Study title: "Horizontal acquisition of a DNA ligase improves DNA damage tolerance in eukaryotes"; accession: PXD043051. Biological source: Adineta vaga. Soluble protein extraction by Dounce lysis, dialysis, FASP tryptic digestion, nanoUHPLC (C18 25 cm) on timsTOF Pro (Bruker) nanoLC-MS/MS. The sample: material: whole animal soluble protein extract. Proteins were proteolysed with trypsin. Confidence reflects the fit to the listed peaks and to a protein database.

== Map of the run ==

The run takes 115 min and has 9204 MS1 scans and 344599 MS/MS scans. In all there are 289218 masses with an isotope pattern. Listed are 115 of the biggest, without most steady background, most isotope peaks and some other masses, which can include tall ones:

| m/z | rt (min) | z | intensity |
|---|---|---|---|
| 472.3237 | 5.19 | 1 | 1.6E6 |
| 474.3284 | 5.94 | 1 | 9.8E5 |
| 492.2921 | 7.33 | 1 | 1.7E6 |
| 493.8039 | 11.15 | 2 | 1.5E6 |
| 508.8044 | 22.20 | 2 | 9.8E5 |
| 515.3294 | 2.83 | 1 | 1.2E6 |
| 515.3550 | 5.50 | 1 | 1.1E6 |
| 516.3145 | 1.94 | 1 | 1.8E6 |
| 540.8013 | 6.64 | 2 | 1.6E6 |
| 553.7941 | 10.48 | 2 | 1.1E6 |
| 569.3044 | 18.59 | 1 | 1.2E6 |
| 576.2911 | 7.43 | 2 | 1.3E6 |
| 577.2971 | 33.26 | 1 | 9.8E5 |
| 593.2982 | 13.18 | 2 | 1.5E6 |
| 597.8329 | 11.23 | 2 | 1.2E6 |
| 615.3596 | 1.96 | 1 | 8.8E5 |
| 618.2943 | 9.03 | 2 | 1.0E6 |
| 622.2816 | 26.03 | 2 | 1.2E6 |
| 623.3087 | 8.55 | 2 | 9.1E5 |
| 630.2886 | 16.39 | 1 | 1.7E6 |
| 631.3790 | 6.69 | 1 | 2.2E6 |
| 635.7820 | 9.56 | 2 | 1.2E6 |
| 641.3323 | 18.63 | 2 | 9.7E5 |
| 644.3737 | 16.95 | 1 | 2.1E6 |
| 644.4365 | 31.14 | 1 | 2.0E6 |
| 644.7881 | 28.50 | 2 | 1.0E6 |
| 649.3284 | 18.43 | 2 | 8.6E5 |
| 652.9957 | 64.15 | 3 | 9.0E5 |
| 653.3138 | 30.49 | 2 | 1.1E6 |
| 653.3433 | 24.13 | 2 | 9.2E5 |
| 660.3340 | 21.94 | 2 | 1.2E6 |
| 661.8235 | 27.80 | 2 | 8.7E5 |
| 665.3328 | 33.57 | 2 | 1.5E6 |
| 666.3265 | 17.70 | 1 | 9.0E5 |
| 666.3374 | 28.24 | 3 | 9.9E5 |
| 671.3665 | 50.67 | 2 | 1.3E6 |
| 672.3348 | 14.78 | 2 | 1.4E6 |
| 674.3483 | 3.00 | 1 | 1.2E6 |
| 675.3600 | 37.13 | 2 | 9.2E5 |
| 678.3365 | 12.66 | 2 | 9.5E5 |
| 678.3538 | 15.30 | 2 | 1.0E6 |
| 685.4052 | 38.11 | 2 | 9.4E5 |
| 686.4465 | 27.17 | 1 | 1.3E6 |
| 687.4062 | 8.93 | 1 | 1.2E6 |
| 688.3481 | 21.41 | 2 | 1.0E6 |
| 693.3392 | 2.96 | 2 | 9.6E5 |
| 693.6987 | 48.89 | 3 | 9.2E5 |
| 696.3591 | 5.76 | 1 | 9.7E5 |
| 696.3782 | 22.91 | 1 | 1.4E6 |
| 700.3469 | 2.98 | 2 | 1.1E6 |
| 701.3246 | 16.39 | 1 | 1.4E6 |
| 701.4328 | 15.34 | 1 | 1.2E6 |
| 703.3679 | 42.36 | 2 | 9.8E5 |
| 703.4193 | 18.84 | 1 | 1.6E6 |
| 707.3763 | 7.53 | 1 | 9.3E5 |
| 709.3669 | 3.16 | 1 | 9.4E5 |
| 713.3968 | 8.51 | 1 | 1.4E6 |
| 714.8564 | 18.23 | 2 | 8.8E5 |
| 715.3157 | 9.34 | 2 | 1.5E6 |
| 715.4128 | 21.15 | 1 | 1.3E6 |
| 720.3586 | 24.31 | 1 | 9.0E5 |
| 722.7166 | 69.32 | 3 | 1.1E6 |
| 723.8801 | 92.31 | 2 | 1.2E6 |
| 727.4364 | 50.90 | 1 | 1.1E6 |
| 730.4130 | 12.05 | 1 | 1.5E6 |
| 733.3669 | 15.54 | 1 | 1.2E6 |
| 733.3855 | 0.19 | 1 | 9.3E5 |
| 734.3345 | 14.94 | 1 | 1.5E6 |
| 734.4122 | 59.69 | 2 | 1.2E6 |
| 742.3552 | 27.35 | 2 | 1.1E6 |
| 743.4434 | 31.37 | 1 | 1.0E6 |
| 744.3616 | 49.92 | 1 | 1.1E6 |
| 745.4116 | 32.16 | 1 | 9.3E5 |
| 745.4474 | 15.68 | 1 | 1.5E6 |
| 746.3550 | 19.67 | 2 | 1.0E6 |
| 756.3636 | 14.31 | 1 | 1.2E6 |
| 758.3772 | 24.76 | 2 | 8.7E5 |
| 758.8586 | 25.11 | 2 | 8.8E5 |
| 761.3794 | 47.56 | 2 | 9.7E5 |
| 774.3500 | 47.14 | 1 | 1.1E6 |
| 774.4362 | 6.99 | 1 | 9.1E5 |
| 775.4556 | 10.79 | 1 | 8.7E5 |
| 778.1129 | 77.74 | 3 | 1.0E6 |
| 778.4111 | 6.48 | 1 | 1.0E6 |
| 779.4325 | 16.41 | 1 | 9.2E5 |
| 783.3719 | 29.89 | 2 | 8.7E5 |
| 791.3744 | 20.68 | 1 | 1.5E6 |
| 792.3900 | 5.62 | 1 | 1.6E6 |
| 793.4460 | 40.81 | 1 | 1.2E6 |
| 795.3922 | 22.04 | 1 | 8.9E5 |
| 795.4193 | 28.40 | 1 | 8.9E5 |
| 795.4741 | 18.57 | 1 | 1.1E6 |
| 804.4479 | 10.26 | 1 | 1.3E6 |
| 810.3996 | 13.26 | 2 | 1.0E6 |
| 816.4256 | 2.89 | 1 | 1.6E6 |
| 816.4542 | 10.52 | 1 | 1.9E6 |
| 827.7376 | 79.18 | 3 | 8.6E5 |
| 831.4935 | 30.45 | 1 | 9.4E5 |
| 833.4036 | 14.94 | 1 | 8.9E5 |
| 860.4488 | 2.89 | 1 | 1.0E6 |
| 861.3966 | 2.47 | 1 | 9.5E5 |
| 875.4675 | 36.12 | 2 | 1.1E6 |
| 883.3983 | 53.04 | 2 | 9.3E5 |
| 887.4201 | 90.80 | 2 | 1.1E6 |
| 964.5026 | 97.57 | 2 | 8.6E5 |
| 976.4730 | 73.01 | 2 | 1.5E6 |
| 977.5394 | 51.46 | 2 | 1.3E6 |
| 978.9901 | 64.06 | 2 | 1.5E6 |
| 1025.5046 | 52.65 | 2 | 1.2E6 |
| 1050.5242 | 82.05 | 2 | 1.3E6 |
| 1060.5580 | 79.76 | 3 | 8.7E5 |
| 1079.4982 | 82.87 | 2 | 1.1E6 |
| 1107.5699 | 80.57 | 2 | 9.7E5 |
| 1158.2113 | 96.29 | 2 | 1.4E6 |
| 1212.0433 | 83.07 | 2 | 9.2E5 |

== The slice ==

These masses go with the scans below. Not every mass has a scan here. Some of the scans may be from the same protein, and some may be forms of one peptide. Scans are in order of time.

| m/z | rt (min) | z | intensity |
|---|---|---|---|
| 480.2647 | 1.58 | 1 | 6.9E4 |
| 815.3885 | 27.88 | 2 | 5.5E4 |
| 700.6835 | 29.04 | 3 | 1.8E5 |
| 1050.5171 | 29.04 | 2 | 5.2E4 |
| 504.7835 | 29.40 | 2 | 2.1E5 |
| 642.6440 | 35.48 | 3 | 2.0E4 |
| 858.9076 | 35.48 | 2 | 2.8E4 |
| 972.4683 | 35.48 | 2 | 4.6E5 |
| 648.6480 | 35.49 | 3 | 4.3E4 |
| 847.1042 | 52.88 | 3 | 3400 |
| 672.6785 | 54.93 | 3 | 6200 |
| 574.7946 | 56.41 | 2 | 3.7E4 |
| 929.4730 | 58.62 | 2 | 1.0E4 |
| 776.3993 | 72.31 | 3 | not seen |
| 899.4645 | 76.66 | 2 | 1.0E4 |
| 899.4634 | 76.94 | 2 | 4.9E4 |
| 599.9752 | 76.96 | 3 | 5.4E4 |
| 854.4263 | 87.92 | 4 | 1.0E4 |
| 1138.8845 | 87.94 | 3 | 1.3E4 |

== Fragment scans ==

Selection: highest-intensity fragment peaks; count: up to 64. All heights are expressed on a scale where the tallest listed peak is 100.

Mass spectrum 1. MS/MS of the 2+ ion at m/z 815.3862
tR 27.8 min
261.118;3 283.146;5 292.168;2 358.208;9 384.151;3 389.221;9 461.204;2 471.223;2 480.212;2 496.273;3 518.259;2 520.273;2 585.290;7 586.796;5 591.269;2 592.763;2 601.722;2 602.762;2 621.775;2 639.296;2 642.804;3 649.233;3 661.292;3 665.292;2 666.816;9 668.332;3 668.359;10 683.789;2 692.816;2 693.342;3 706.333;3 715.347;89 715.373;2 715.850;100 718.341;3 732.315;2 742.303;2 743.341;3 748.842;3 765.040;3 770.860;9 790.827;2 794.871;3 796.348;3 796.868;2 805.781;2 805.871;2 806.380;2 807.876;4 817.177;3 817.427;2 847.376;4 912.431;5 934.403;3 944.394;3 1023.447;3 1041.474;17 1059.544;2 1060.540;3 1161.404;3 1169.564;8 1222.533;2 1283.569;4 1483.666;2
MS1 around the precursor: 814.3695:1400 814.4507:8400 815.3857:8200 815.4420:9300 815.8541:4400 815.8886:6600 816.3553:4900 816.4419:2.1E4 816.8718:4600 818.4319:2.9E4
Leading candidate: AEPYKEEDATSYVK
Confidence in the match: confident, 99%
Ion assignments: {"292.168": "YK internal", "389.221": "PYK internal", "461.204": "b4", "496.273": "y4", "518.259": "EPYK internal", "585.290": "y10^2", "602.762": "b11-17^2", "666.816": "y11^2", "668.359": "y6", "683.789": "b12-18^2", "706.333": "y12-18^2", "715.347": "y12^2", "715.850": "y12^2+i", "718.341": "b6", "770.860": "y13-18^2", "806.380": "precursor-18^2", "847.376": "b7", "912.431": "y8", "944.394": "b8-18", "1023.447": "y9-18", "1041.474": "y9", "1169.564": "y10", "1483.666": "b13"}

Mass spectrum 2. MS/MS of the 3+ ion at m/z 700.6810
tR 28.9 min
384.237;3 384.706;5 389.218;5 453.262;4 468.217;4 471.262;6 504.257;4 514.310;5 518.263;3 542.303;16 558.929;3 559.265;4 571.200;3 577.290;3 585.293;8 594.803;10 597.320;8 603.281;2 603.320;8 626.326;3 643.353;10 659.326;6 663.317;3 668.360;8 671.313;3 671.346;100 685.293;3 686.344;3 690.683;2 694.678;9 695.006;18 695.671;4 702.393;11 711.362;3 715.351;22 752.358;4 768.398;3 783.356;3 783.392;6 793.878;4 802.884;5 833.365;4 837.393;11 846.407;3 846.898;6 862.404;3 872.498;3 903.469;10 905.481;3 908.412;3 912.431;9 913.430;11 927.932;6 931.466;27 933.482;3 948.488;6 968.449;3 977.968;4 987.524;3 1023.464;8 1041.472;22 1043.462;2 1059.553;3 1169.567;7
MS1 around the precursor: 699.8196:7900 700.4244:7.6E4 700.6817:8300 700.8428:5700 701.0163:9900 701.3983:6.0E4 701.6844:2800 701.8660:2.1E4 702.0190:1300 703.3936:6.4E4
Relative to scan 1, the neutral mass is about 470.26 Da heavier. Recurring here: scan 1's y6, y8, y9, y10, y10^2 and y12^2. Moved by the same mass: scan 1's b4 to 931.466 (b9 here).
Leading candidate: RGAVSAEPYKEEDATSYVK
Confidence in the match: confident, 99%
Ion assignments: {"384.237": "b4", "384.706": "b8^2", "389.218": "PYK internal", "453.262": "b5-18", "471.262": "b5", "514.310": "a6", "518.263": "EPYK internal", "542.303": "b6", "585.293": "y10^2", "594.803": "b11^2", "597.320": "y5", "643.353": "a7", "659.326": "b12^2", "668.360": "y6", "671.346": "b7", "694.678": "precursor-18^3", "695.006": "precursor-17^3", "715.351": "y12^2", "752.358": "b14^2", "768.398": "b8", "783.392": "y7", "793.878": "b15-18^2", "802.884": "b15^2", "837.393": "b16-18^2", "846.407": "b16^2", "903.469": "a9", "912.431": "y8", "927.932": "b17^2", "931.466": "b9", "968.449": "b18-18^2", "1023.464": "y9-18", "1041.472": "y9", "1059.553": "b10", "1169.567": "y10"}

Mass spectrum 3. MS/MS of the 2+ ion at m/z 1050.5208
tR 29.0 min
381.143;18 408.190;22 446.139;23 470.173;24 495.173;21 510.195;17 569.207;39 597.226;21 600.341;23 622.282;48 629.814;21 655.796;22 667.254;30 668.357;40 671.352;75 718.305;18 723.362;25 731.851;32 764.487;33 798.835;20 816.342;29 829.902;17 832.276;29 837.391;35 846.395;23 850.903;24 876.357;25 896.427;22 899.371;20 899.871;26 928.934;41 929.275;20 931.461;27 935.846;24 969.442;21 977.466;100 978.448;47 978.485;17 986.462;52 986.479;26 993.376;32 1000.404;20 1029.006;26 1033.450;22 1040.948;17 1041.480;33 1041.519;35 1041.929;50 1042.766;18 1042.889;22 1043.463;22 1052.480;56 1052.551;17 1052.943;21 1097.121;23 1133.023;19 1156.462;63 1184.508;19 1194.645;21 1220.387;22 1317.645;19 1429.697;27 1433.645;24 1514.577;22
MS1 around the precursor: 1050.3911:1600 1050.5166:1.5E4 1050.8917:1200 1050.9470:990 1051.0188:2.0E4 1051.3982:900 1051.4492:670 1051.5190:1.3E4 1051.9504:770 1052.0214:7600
Same neutral mass as scan 2, in a different charge state and at about the same time. Recurring here: that scan's b7, b9, b16^2, y6 and y9.
Leading candidate: RGAVSAEPYKEEDATSYVK
Confidence in the match: fairly confident, 90%
Ion assignments: {"668.357": "y6", "671.352": "b7", "837.391": "b16-18^2", "846.395": "b16^2", "931.461": "b9", "977.466": "b18^2", "1041.480": "y9", "1041.519": "precursor-18^2", "1317.645": "b12", "1429.697": "y12"}

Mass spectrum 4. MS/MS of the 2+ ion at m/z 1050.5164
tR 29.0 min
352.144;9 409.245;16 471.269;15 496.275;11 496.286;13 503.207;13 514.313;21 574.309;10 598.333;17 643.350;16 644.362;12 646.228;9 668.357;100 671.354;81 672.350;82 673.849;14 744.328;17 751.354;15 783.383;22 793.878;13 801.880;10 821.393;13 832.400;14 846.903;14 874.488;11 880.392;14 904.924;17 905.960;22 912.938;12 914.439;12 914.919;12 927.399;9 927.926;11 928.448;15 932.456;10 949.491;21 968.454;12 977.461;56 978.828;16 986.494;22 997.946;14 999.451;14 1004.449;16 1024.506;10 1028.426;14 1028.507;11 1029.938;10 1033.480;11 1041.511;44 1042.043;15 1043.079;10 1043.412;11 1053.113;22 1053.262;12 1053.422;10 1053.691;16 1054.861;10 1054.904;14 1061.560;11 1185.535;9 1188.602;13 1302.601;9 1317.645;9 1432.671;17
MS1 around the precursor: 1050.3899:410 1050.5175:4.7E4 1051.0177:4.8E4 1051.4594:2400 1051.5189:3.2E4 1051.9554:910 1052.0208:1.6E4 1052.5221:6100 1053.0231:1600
Same neutral mass as scan 2, in a different charge state and at about the same time. The peaks in common include scan 2's b5, b7, b17^2, y6 and y7.
Leading candidate: RGAVSAEPYKEEDATSYVK
Confidence in the match: confident, 99%
Ion assignments: {"409.245": "y3", "471.269": "b5", "496.275": "y4", "643.350": "a7", "668.357": "y6", "671.354": "b7", "783.383": "y7", "793.878": "b15-18^2", "914.439": "b9-17", "927.926": "b17^2", "968.454": "b18-18^2", "977.461": "b18^2", "1041.511": "precursor-18^2", "1188.602": "b11", "1317.645": "b12", "1432.671": "b13"}

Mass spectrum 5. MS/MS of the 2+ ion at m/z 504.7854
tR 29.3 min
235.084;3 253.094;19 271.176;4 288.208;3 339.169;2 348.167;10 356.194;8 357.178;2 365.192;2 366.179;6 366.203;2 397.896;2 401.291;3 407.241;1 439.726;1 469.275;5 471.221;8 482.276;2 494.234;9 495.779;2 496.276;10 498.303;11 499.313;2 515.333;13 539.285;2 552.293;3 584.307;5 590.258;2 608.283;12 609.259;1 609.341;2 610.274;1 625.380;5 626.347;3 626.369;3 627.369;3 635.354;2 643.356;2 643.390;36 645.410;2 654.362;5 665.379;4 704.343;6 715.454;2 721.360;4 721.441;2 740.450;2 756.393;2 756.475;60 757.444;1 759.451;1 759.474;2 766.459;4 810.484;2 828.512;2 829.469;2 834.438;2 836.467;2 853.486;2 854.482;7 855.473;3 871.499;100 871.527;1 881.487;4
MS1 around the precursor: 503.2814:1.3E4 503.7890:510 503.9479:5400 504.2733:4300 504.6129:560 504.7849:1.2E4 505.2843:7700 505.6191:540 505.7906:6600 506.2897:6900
Leading candidate: HDIQNLLR
Confidence in the match: tentative, 50%
Also possible: HDLQNLLR (tentative, 50%)
Ion assignments, assuming the first: {"235.084": "b2-18", "253.094": "b2", "271.176": "y2-17", "288.208": "y2", "348.167": "b3-18", "356.194": "IQN internal", "357.178": "DIQ internal", "366.179": "b3", "401.291": "y3", "469.275": "IQNL internal", "471.221": "DIQN internal", "494.234": "b4", "495.779": "precursor-18^2", "496.276": "precursor-17^2", "498.303": "y4-17", "515.333": "y4", "590.258": "b5-18", "608.283": "b5", "626.369": "y5-17", "643.390": "y5", "704.343": "b6-17", "721.360": "b6", "756.475": "y6", "834.438": "b7", "853.486": "y7-18", "854.482": "y7-17", "871.499": "y7"}

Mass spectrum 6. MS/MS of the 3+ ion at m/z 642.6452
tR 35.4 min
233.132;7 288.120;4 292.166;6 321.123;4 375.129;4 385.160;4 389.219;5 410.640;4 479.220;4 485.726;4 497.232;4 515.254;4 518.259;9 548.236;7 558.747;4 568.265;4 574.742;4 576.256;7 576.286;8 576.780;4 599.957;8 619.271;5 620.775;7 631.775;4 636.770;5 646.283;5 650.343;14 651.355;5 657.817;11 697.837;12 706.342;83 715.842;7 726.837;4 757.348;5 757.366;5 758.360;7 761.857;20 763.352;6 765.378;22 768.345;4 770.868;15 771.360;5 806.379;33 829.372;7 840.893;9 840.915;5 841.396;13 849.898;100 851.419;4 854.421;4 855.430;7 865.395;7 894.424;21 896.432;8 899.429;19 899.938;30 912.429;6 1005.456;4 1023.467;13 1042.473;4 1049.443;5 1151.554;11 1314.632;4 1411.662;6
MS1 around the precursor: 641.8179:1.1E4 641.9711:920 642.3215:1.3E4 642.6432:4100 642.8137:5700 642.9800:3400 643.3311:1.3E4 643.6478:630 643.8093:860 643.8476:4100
Leading candidate: GAVSAEPYKEEDAT(-h2o)SYVK
Confidence in the match: tentative, 45%
Also possible: GAVSAEPYKEEDATS(-h2o)YVK (doubtful, 35%)
Ion assignments, assuming the first: {"288.120": "SAE internal", "292.166": "YK internal", "389.219": "PYK internal", "497.232": "b6-18", "515.254": "b6", "518.259": "EPYK internal", "576.286": "y10^2", "599.957": "y16^3", "650.343": "y6", "657.817": "y11^2", "697.837": "y12-17^2", "706.342": "y12^2", "757.348": "b8-18", "761.857": "y13-18^2", "765.378": "y7", "770.868": "y13^2", "806.379": "y14^2", "840.893": "y15-18^2", "841.396": "y15-17^2", "849.898": "y15^2", "894.424": "y8", "899.429": "y16^2", "899.938": "y16^2+i", "1005.456": "y9-18", "1023.467": "y9", "1151.554": "y10", "1314.632": "y11", "1411.662": "y12"}

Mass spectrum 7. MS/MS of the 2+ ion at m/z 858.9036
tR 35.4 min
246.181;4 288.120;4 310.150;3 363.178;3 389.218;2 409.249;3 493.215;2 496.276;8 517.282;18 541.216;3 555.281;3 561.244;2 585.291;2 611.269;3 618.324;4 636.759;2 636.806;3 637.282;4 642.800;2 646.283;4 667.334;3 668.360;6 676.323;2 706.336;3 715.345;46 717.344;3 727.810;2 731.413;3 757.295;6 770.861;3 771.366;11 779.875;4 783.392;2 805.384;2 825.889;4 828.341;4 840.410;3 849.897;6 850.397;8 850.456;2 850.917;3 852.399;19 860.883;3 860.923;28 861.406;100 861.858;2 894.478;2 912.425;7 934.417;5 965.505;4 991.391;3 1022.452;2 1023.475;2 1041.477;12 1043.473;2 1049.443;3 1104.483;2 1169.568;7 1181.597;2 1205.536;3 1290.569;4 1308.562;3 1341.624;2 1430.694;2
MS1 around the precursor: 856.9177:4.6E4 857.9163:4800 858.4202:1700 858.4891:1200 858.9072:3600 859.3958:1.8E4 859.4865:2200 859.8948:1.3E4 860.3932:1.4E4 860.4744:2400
Relative to scan 1, the neutral mass is about 87.03 Da heavier. Recurring here: that scan's y4, y6, y8, y9, y10, y10^2 and y12^2. Shifted by that mass: that scan's b6 to 805.384 (b7 here), b7 to 934.417 (b8 here).
Leading candidate: SAEPYKEEDATSYVK
Confidence in the match: confident, 99%
Ion assignments: {"246.181": "y2", "288.120": "b3", "389.218": "PYK internal", "409.249": "y3", "496.276": "y4", "585.291": "y10^2", "611.269": "b11^2", "668.360": "y6", "676.323": "b6", "706.336": "y12-18^2", "715.345": "y12^2", "727.810": "b13-17^2", "770.861": "y13-18^2", "771.366": "y13-17^2", "779.875": "y13^2", "783.392": "y7", "805.384": "b7", "849.897": "precursor-18^2", "850.397": "precursor-17^2", "912.425": "y8", "934.417": "b8", "1023.475": "y9-18", "1041.477": "y9", "1049.443": "b9", "1169.568": "y10", "1290.569": "b12-18", "1308.562": "b12"}

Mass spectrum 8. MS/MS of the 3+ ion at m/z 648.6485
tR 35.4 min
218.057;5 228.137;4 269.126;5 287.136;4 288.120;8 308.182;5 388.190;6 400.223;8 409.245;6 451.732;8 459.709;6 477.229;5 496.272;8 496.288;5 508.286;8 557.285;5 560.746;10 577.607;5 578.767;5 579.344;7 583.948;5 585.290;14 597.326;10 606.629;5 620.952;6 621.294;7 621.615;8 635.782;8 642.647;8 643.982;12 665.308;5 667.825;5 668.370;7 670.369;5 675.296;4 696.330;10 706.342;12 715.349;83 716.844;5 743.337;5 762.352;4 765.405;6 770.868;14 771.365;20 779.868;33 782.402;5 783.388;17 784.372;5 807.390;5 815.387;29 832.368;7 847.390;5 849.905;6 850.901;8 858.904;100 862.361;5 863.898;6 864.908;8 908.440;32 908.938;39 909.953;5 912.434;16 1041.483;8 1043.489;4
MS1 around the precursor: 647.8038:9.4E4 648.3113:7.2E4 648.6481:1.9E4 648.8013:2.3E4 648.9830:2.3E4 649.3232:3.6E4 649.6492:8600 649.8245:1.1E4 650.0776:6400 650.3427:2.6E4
Against scan 4, the neutral mass is about 156.09 Da lighter. The peaks in common include scan 4's y3, y4, y6 and y7.
Leading candidate: GAVSAEPYKEEDATSYVK
Confidence in the match: confident, 99%
Ion assignments: {"228.137": "b3", "288.120": "SAE internal", "409.245": "y3", "496.272": "y4", "585.290": "y10^2", "597.326": "y5", "642.647": "precursor-18^3", "665.308": "b13-18^2", "668.370": "y6", "706.342": "y12-18^2", "715.349": "y12^2", "770.868": "y13-18^2", "771.365": "y13-17^2", "779.868": "y13^2", "783.388": "y7", "815.387": "y14^2", "849.905": "y15-18^2", "858.904": "y15^2", "908.440": "y16^2", "908.938": "y16^2+i", "912.434": "y8", "1041.483": "y9"}

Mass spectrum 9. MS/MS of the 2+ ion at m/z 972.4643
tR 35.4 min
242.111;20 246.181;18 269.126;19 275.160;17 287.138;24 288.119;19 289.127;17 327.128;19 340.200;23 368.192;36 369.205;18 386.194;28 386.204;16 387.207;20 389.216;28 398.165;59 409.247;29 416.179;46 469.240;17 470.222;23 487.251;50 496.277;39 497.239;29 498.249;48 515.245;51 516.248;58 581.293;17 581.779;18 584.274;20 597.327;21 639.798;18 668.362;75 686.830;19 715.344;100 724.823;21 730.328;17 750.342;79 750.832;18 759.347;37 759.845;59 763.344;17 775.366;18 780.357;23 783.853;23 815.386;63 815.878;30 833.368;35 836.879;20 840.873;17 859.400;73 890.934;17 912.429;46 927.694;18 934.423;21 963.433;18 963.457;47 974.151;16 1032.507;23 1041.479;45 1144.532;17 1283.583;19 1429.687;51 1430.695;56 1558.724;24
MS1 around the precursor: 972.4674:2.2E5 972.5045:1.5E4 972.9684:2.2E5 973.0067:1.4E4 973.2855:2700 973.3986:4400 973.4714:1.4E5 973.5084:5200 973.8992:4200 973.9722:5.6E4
The same neutral mass as scan 8, in a different charge state and at about the same time. The peaks in common include that scan's y3, y4, y5, y6, y8, y9, y12^2 and y14^2.
Leading candidate: GAVSAEPYKEEDATSYVK
Confidence in the match: confident, 99%
Ion assignments: {"246.181": "y2", "288.119": "SAE internal", "368.192": "b5-18", "386.204": "b5", "389.216": "PYK internal", "409.247": "y3", "487.251": "a6", "496.277": "y4", "497.239": "b6-18", "515.245": "b6", "597.327": "y5", "668.362": "y6", "715.344": "y12^2", "724.823": "b14^2", "759.347": "b15-18^2", "759.845": "b15-17^2", "775.366": "b8", "815.386": "y14^2", "840.873": "b16-18^2", "912.429": "y8", "963.457": "precursor-18^2", "1032.507": "b10", "1041.479": "y9", "1144.532": "b11-17", "1429.687": "y12", "1430.695": "y12+i", "1558.724": "y13"}

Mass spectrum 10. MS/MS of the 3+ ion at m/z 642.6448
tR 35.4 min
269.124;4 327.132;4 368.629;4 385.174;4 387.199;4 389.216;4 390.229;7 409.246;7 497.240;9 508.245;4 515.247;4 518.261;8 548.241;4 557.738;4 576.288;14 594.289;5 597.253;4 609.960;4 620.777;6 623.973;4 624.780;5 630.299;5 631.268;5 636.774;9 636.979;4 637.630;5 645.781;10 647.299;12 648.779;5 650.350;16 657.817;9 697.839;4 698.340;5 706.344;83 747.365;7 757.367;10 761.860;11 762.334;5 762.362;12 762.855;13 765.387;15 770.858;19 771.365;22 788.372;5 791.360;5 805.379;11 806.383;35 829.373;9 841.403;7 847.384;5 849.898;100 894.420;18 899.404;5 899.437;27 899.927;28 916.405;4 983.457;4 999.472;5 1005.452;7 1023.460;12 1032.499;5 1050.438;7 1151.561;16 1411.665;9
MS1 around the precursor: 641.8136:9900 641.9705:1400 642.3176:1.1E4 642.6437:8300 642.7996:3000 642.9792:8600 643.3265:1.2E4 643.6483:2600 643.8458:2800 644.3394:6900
Leading candidate: GAVSAEPYKEEDAT(-h2o)SYVK
Confidence in the match: tentative, 50%
Also possible: GAVSAEPYKEEDATS(-h2o)YVK (doubtful, 35%)
Ion assignments, assuming the first: {"385.174": "SAEP internal", "389.216": "PYK internal", "409.246": "y3", "497.240": "b6-18", "508.245": "b10-17^2", "515.247": "b6", "518.261": "EPYK internal", "576.288": "y10^2", "594.289": "b7-18", "636.979": "precursor-17^3", "650.350": "y6", "657.817": "y11^2", "697.839": "y12-17^2", "698.340": "y12-17^2+i", "706.344": "y12^2", "747.365": "y7-18", "761.860": "y13-18^2", "762.334": "PYKEED internal", "762.362": "y13-17^2", "765.387": "y7", "770.858": "y13^2", "771.365": "y13^2+i", "806.383": "y14^2", "849.898": "y15^2", "894.420": "y8", "899.437": "y16^2", "1005.452": "y9-18", "1023.460": "y9", "1032.499": "b10", "1151.561": "y10", "1411.665": "y12"}

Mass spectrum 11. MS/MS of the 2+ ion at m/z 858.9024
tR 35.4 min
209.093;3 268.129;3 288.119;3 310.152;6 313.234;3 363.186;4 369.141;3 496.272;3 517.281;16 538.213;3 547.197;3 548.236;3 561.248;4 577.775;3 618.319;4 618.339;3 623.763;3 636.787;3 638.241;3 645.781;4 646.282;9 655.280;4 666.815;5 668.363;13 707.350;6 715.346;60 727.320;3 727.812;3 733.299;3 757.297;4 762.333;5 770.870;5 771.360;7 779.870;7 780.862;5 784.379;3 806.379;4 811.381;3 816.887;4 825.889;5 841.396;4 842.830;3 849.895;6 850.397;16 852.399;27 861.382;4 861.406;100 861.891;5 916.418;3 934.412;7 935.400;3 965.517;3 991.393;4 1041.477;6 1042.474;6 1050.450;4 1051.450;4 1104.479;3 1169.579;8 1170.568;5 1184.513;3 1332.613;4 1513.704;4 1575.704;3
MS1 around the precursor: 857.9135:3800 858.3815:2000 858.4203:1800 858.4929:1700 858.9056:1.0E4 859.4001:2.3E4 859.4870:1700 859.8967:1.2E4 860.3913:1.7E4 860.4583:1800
Same precursor as scan 7 and at about the same time. Recurring here: that scan's b3, b8, y4, y6, y9, y10, y12^2 and y13^2.
Leading candidate: SAEPYKEEDATSYVK
Confidence in the match: confident, 99%
Ion assignments: {"288.119": "b3", "496.272": "y4", "548.236": "b5", "645.781": "b12-18^2", "646.282": "b12-17^2", "666.815": "y11^2", "668.363": "y6", "715.346": "y12^2", "727.320": "b13-18^2", "727.812": "b13-17^2", "762.333": "PYKEED internal", "770.870": "y13-18^2", "771.360": "y13-17^2", "779.870": "y13^2", "806.379": "y14-18^2", "849.895": "precursor-18^2", "850.397": "precursor-17^2", "916.418": "b8-18", "934.412": "b8", "1041.477": "y9", "1042.474": "y9+i", "1169.579": "y10", "1332.613": "y11"}

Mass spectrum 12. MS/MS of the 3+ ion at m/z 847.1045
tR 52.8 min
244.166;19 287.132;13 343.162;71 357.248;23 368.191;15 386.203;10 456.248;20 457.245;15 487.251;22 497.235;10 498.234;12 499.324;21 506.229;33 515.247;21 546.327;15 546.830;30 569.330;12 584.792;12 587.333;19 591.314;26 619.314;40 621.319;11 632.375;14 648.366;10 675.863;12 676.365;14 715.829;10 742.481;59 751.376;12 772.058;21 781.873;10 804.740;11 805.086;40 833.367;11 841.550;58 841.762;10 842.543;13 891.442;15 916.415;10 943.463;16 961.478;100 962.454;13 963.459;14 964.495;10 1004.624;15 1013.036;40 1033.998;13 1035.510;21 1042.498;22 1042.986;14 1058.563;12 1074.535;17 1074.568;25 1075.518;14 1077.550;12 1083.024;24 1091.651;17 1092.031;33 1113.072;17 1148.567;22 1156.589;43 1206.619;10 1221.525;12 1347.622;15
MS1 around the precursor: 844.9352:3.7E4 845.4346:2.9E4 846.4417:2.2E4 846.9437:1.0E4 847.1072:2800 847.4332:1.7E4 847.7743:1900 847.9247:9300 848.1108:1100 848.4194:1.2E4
Against scan 8, this peptide measures about 595.37 Da heavier. Moved by the same mass, divided by the ion's charge: scan 8's y3 to 1004.624 (y8 here), y4 to 1091.651 (y9 here), y12^2 to 1013.036 (y17^2 here), y13^2 to 1077.550 (y18^2 here), y14^2 to 1113.072 (y19^2 here).
Leading candidate: GAVSAEPYKEEDATSYVK(cam)TVIPK
Confidence in the match: leaning, 70%
Ion assignments: {"244.166": "y2", "357.248": "y3", "368.191": "b5-18", "386.203": "b5", "487.251": "a6", "497.235": "b6-18", "499.324": "K(cam)TVI internal", "515.247": "b6", "546.327": "y9^2", "632.375": "y11^2", "715.829": "b14-18^2", "742.481": "y6", "841.550": "y7", "964.495": "y16^2", "1004.624": "y8", "1013.036": "y17^2", "1033.998": "b19-17^2", "1042.498": "b19^2", "1077.550": "y18^2", "1083.024": "b20-18^2", "1091.651": "y9", "1092.031": "b20^2", "1113.072": "y19^2", "1148.567": "b21^2", "1156.589": "y20^2", "1347.622": "b13"}

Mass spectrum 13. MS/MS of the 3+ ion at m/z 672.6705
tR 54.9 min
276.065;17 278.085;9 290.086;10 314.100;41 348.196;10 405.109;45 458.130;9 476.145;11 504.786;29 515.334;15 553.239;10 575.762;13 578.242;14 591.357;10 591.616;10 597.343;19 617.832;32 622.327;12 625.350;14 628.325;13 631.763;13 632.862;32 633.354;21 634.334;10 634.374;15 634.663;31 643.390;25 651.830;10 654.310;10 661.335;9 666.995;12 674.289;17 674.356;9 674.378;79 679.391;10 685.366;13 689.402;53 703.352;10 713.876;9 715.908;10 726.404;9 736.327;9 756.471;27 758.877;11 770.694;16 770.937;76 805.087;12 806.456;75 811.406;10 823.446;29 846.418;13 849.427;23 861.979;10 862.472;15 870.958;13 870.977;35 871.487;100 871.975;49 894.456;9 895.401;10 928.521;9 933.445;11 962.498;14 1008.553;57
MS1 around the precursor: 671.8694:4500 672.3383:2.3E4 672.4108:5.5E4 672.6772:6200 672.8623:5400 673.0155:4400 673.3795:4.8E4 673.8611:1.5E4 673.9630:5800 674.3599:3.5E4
Leading candidate: DC(cam)EAYIAK(cam)HDIQNLLR
Confidence in the match: fairly confident, 90%
Ion assignments: {"276.065": "b2", "348.196": "AYI internal", "405.109": "b3", "458.130": "b4-18", "476.145": "b4", "504.786": "y8^2", "515.334": "y4", "597.343": "y9^2", "632.862": "y10^2", "634.334": "y15^3", "643.390": "y5", "666.995": "precursor-17^3", "689.402": "y11^2", "756.471": "y6", "770.937": "y12^2", "806.456": "y13^2", "861.979": "y14-18^2", "862.472": "y14-17^2", "870.977": "y14^2", "1008.553": "y8"}

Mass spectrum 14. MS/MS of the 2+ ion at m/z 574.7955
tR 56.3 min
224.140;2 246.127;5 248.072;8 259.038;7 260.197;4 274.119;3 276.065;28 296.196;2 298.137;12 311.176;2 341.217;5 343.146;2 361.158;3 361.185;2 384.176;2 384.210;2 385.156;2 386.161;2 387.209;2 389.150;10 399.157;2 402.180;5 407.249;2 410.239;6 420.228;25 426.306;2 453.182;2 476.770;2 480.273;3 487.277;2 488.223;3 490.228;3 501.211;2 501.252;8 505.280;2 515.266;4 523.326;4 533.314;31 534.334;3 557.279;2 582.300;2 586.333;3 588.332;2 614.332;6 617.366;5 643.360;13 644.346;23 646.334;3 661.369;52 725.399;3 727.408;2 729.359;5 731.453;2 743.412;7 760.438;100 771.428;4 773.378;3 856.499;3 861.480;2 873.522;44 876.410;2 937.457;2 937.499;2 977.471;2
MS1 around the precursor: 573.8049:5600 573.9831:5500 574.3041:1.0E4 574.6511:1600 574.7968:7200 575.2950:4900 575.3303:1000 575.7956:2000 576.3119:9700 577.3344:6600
Leading candidate: DC(cam)IVQLC(cam)LK
Confidence in the match: confident, 99%
Ion assignments: {"246.127": "C(cam)I-28 internal", "248.072": "a2", "260.197": "y2", "274.119": "C(cam)I internal", "276.065": "b2", "341.217": "IVQ internal", "361.158": "a3", "389.150": "b3", "402.180": "QLC(cam) internal", "420.228": "y3", "501.252": "C(cam)IVQ internal", "515.266": "QLC(cam)L internal", "533.314": "y4", "644.346": "y5-17", "661.369": "y5", "729.359": "b6", "743.412": "y6-17", "760.438": "y6", "856.499": "y7-17", "873.522": "y7"}

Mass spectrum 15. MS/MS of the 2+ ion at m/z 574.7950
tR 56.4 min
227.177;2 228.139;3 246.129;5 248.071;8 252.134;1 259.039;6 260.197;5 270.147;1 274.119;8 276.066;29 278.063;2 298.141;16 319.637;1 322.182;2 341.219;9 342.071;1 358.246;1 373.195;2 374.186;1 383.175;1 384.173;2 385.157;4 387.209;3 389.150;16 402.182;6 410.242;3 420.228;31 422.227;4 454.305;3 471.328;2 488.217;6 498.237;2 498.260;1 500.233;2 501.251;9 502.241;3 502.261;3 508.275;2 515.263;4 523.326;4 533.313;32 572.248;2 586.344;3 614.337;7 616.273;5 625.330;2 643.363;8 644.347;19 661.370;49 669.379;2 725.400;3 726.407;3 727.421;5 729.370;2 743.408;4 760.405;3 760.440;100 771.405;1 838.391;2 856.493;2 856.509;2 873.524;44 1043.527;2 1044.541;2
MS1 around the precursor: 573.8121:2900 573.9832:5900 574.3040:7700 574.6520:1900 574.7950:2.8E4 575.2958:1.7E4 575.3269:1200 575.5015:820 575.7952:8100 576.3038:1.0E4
The same precursor as scan 14 and at about the same time. The peaks in common include that scan's b2, b3, y2, y3, y4, y5, y6 and y7.
Leading candidate: DC(cam)IVQLC(cam)LK
Confidence in the match: confident, 99%
Ion assignments: {"248.071": "a2", "260.197": "y2", "276.066": "b2", "341.219": "IVQ internal", "387.209": "LC(cam)L internal", "389.150": "b3", "402.182": "QLC(cam) internal", "420.228": "y3", "454.305": "IVQL internal", "488.217": "b4", "501.251": "C(cam)IVQ internal", "515.263": "QLC(cam)L internal", "533.313": "y4", "616.273": "b5", "644.347": "y5-17", "661.370": "y5", "743.408": "y6-17", "760.440": "y6", "856.493": "y7-17", "873.524": "y7"}

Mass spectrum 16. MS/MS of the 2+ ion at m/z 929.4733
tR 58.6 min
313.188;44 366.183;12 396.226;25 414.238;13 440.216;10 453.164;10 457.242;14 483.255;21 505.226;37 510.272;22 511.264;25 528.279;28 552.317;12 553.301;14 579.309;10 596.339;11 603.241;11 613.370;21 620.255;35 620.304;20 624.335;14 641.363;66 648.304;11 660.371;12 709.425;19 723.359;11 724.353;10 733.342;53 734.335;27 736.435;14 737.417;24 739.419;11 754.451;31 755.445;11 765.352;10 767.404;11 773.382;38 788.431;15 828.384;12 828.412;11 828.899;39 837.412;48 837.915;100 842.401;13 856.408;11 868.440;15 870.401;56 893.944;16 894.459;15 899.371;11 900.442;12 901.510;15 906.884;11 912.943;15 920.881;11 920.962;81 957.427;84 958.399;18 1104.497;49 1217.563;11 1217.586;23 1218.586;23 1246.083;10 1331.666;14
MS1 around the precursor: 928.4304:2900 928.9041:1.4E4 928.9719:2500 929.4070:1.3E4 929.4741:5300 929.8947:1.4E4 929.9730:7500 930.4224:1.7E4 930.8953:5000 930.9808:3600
Leading candidate: AIQTNLLFSHLDDNEK
Confidence in the match: confident, 99%
Ion assignments: {"313.188": "b3", "396.226": "b4-18", "414.238": "b4", "457.242": "IQTN internal", "505.226": "y4", "510.272": "b5-18", "528.279": "b5", "613.370": "a6", "620.255": "y5", "624.335": "b6-17", "641.363": "b6", "733.342": "y6", "736.435": "b7-18", "737.417": "b7-17", "754.451": "b7", "773.382": "y13^2", "828.412": "y14-18^2", "828.899": "y14-17^2", "837.412": "y14^2", "856.408": "b15^2", "870.401": "y7", "893.944": "y15^2", "901.510": "b8", "920.962": "precursor-17^2", "957.427": "y8", "1104.497": "y9", "1217.586": "y10", "1218.586": "y10+i"}

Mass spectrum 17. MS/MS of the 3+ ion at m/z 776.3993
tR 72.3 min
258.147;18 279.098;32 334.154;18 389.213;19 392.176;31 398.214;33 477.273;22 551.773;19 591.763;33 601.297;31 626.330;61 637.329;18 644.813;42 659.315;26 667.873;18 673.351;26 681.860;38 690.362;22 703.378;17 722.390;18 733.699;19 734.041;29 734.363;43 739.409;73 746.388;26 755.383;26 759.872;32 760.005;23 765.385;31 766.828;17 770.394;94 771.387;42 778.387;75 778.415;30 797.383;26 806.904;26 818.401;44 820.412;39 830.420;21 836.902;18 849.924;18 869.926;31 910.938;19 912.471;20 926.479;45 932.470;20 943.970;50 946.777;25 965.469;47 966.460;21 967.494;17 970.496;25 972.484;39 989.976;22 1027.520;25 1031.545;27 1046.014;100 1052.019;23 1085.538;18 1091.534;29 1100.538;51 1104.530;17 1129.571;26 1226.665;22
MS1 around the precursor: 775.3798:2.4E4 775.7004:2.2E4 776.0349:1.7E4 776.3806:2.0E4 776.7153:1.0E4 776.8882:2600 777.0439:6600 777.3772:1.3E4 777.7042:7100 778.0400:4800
Leading candidate: KPTNPIEFLANHFDNLSNQK
Confidence in the match: fairly confident, 90%
Ion assignments: {"258.147": "y2-17", "389.213": "y3", "551.773": "y9^2", "673.351": "b12-17^2", "681.860": "b12^2", "703.378": "y6", "733.699": "y19^3", "734.041": "y19^3+i", "746.388": "b13-18^2", "755.383": "b13^2", "765.385": "y13-18^2", "770.394": "precursor-18^3", "818.401": "y7", "869.926": "b15^2", "926.479": "b16^2", "943.970": "y16^2", "965.469": "y8", "1091.534": "y19-17^2"}

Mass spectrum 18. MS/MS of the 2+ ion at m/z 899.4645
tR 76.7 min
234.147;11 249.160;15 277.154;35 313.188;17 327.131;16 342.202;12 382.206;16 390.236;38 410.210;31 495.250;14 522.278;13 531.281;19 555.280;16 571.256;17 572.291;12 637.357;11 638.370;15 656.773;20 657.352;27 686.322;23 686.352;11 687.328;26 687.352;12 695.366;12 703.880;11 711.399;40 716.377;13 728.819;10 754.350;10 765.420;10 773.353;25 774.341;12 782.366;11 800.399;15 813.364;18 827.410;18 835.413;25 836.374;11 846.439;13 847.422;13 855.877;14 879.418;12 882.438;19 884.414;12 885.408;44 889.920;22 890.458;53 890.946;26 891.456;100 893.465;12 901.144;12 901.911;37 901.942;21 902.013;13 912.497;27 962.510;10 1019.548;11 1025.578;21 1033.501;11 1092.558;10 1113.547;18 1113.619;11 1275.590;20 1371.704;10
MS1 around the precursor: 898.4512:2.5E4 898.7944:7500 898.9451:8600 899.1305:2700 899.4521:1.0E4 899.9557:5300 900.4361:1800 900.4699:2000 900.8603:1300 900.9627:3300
Leading candidate: KPSNPIQFLSNYFDK
Confidence in the match: confident, 99%
Ion assignments: {"313.188": "b3", "410.210": "b4-17", "637.357": "b6", "686.322": "y5", "686.352": "y11^2", "695.366": "b12^2", "765.420": "b7", "773.353": "y6", "835.413": "y14^2", "890.458": "precursor-18^2", "890.946": "precursor-17^2", "912.497": "b8", "1025.578": "b9", "1033.501": "y8", "1371.704": "y11"}

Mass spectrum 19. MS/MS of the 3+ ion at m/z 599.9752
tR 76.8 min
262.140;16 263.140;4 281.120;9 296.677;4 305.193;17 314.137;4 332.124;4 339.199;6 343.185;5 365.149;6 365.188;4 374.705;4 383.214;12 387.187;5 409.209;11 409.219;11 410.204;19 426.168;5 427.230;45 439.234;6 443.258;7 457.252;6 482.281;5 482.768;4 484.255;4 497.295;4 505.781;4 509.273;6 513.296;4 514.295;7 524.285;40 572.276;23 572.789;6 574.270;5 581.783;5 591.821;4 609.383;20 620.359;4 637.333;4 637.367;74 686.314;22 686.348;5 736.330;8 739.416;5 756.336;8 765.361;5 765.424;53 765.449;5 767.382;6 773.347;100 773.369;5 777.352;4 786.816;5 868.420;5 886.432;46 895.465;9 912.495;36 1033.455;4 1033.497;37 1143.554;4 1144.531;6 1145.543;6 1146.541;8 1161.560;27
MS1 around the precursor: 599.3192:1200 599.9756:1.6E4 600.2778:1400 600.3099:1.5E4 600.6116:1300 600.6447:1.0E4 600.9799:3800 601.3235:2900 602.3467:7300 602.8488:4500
Same neutral mass as scan 18, in a different charge state and at about the same time. The peaks in common include scan 18's b6, b7, b8, y5, y6, y8 and y11^2.
Leading candidate: KPSNPIQFLSNYFDK
Confidence in the match: confident, 99%
Ion assignments: {"262.140": "y2", "374.705": "b7-17^2", "383.214": "b7^2", "409.209": "y3", "409.219": "b4-18", "410.204": "b4-17", "426.168": "YFD internal", "427.230": "b4", "509.273": "PSNPI internal", "513.296": "b9^2", "524.285": "b5", "572.276": "y4", "637.333": "PSNPIQ internal", "637.367": "b6", "686.314": "y5", "686.348": "y11^2", "765.424": "b7", "773.347": "y6", "868.420": "y7-18", "886.432": "y7", "895.465": "b8-17", "912.495": "b8", "1033.497": "y8", "1143.554": "y9-18", "1144.531": "y9-17", "1145.543": "y9-17+i", "1146.541": "y9-17+2i", "1161.560": "y9"}

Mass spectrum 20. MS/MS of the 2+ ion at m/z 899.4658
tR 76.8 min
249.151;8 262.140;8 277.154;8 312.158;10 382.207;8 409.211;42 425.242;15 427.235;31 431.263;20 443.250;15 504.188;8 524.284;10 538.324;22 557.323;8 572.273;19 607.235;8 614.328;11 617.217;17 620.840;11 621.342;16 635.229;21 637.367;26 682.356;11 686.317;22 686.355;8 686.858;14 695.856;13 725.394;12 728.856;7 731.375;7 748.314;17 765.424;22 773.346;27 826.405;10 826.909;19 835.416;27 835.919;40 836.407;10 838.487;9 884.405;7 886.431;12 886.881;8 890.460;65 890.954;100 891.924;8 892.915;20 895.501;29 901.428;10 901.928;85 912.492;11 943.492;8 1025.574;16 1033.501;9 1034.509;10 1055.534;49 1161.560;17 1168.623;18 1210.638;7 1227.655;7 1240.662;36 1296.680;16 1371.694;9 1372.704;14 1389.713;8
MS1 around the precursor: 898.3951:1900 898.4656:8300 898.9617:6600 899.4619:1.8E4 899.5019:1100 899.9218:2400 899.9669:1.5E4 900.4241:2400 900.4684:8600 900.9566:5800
Same precursor as scan 18 and at about the same time. Recurring here: that scan's b8, b9, y5, y6, y8, y11, y11^2 and y14^2.
Leading candidate: KPSNPIQFLSNYFDK
Confidence in the match: confident, 99%
Ion assignments: {"262.140": "y2", "409.211": "y3", "427.235": "b4", "524.284": "b5", "572.273": "y4", "637.367": "b6", "686.317": "y5", "686.355": "y11^2", "686.858": "b12-17^2", "765.424": "b7", "773.346": "y6", "826.405": "b14^2", "826.909": "y14-17^2", "835.416": "y14^2", "835.919": "y14^2+i", "886.431": "y7", "890.460": "precursor-18^2", "890.954": "precursor-17^2", "912.492": "b8", "1025.574": "b9", "1033.501": "y8", "1034.509": "y8+i", "1161.560": "y9", "1371.694": "y11", "1372.704": "b12-17", "1389.713": "b12"}

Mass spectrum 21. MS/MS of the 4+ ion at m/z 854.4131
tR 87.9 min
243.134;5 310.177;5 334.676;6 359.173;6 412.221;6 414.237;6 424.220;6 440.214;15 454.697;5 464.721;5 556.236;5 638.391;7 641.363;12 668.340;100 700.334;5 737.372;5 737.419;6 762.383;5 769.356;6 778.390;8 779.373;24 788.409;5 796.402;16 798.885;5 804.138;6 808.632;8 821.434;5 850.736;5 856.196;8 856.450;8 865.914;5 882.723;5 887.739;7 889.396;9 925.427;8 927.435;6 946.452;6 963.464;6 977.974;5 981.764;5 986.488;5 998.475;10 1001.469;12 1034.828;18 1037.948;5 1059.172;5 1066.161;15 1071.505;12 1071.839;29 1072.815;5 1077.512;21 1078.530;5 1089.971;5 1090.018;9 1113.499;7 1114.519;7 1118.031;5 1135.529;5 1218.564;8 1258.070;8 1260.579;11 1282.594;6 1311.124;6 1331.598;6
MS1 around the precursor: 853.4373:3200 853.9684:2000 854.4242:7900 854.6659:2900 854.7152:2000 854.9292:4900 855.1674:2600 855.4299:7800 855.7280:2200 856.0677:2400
Leading candidate: AIQTNLLFSHLDDNEKSDIFDAMQPFNYK
Confidence in the match: fairly confident, 90%
Ion assignments: {"310.177": "y2", "334.676": "y5^2", "359.173": "PFN internal", "414.237": "b4", "424.220": "y3", "641.363": "b6", "668.340": "y5", "737.419": "b7-17", "779.373": "y6-17", "796.402": "y6", "887.739": "y22^3", "925.427": "y23^3", "927.435": "y7", "998.475": "y8", "1034.828": "y26^3", "1077.512": "y27^3", "1113.499": "y9", "1260.579": "y10"}

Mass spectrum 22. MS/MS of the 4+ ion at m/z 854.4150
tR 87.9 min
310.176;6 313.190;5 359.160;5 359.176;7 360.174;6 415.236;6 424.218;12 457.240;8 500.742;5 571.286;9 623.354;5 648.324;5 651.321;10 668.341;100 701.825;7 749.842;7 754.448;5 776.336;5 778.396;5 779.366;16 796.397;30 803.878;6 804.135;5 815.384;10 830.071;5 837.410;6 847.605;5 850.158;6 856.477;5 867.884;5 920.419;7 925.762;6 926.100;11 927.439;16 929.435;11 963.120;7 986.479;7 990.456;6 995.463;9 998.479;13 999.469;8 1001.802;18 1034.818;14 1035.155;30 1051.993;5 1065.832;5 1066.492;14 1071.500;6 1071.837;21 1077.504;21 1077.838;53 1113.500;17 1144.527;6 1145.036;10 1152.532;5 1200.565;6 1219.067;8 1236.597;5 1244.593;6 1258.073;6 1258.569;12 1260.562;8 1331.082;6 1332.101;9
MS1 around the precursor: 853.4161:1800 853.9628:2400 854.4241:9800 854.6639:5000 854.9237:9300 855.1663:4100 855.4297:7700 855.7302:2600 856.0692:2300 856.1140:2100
The same precursor as scan 21 and at about the same time. Shared peaks include scan 21's y5, y6, y7, y8, y9, y10, y26^3 and y27^3.
Leading candidate: AIQTNLLFSHLDDNEKSDIFDAMQPFNYK
Confidence in the match: fairly confident, 90%
Ion assignments: {"310.176": "y2", "313.190": "b3", "424.218": "y3", "457.240": "IQTN internal", "571.286": "y4", "623.354": "b6-18", "651.321": "y5-17", "668.341": "y5", "754.448": "b7", "779.366": "y6-17", "796.397": "y6", "830.071": "b22^3", "850.158": "precursor-17^4", "927.439": "y7", "963.120": "y24^3", "998.479": "y8", "1034.818": "y26^3", "1035.155": "y26^3+i", "1077.504": "y27^3", "1077.838": "y27^3+i", "1113.500": "y9", "1200.565": "b21-17^2", "1244.593": "b22^2", "1260.562": "y10", "1331.082": "y22^2"}

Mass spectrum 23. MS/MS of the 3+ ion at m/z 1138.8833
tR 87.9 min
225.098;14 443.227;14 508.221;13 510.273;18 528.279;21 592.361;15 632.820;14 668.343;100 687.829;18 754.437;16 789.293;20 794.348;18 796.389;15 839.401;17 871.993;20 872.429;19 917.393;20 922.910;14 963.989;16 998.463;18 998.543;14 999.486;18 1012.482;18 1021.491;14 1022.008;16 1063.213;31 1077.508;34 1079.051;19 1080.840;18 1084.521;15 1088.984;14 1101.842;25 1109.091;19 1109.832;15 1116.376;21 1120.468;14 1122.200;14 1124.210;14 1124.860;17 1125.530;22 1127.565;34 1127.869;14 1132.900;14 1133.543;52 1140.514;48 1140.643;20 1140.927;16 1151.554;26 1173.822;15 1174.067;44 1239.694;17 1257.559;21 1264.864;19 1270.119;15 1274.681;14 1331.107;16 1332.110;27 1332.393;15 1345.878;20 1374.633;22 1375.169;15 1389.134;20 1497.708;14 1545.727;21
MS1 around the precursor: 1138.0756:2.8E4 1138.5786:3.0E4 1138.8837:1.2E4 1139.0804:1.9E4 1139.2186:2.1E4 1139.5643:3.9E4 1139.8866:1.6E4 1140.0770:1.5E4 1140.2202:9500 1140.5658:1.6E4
Same neutral mass as scan 22, in a different charge state and at about the same time. Shared peaks include that scan's b7, y5, y6, y8, y22^2 and y27^3.
Leading candidate: AIQTNLLFSHLDDNEKSDIFDAMQPFNYK
Confidence in the match: fairly confident, 90%
Ion assignments: {"510.273": "b5-18", "528.279": "b5", "668.343": "y5", "754.437": "b7", "796.389": "y6", "963.989": "b17^2", "998.463": "y8", "1012.482": "b18-18^2", "1021.491": "b18^2", "1077.508": "y27^3", "1088.984": "y18^2", "1132.900": "precursor-18^3", "1151.554": "b20^2", "1257.559": "y21^2", "1331.107": "y22^2"}

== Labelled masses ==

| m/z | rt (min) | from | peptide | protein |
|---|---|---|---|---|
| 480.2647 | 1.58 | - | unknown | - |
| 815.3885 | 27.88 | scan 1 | AEPYKEEDATSYVK | cAMP-dependent protein kinase regulatory subunit (A0A814UMN8) |
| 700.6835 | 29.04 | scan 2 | RGAVSAEPYKEEDATSYVK | cAMP-dependent protein kinase regulatory subunit (A0A814UMN8) |
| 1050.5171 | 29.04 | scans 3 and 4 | RGAVSAEPYKEEDATSYVK | cAMP-dependent protein kinase regulatory subunit (A0A814UMN8) |
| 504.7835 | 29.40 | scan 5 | HDIQNLLR (I or L uncertain) | cAMP-dependent protein kinase regulatory subunit (A0A814UMN8) |
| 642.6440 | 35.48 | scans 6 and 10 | GAVSAEPYKEEDAT(-h2o)SYVK (site uncertain) | cAMP-dependent protein kinase regulatory subunit (A0A814UMN8) |
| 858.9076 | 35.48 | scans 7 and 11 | SAEPYKEEDATSYVK | cAMP-dependent protein kinase regulatory subunit (A0A814UMN8) |
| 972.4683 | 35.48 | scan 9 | GAVSAEPYKEEDATSYVK | cAMP-dependent protein kinase regulatory subunit (A0A814UMN8) |
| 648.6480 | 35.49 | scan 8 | GAVSAEPYKEEDATSYVK | cAMP-dependent protein kinase regulatory subunit (A0A814UMN8) |
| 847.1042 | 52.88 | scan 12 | GAVSAEPYKEEDATSYVK(cam)TVIPK (uncertain) | cAMP-dependent protein kinase regulatory subunit (A0A814UMN8), if the peptide is right |
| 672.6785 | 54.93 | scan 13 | DC(cam)EAYIAK(cam)HDIQNLLR | a variant or close relative of cAMP-dependent protein kinase regulatory subunit (A0A814UMN8) |
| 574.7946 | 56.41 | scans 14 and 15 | DC(cam)IVQLC(cam)LK | cAMP-dependent protein kinase regulatory subunit (A0A814UMN8) |
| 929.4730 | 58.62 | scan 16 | AIQTNLLFSHLDDNEK | a variant or close relative of cAMP-dependent protein kinase regulatory subunit (A0A814UMN8) |
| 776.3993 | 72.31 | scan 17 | KPTNPIEFLANHFDNLSNQK | a variant or close relative of cAMP-dependent protein kinase regulatory subunit (A0A814UMN8) |
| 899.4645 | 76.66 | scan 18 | KPSNPIQFLSNYFDK | a variant or close relative of cAMP-dependent protein kinase regulatory subunit (A0A814UMN8) |
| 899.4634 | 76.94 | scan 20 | KPSNPIQFLSNYFDK | a variant or close relative of cAMP-dependent protein kinase regulatory subunit (A0A814UMN8) |
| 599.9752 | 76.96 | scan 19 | KPSNPIQFLSNYFDK | a variant or close relative of cAMP-dependent protein kinase regulatory subunit (A0A814UMN8) |
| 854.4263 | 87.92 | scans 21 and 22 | AIQTNLLFSHLDDNEKSDIFDAMQPFNYK | a variant or close relative of cAMP-dependent protein kinase regulatory subunit (A0A814UMN8) |
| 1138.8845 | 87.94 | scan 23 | AIQTNLLFSHLDDNEKSDIFDAMQPFNYK | a variant or close relative of cAMP-dependent protein kinase regulatory subunit (A0A814UMN8) |

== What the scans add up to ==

- Scans 1, 2, 3, 4, 5, 7, 8, 9, 10, 11, 13, 14, 15, 16, 17, 18, 19, 20, 21, 22 and 23: 11 peptides of cAMP-dependent protein kinase regulatory subunit (EDS130_LOCUS24150, A0A814UMN8, Adineta ricciae) or of its close relatives. Scans 6 and 12 may belong here too.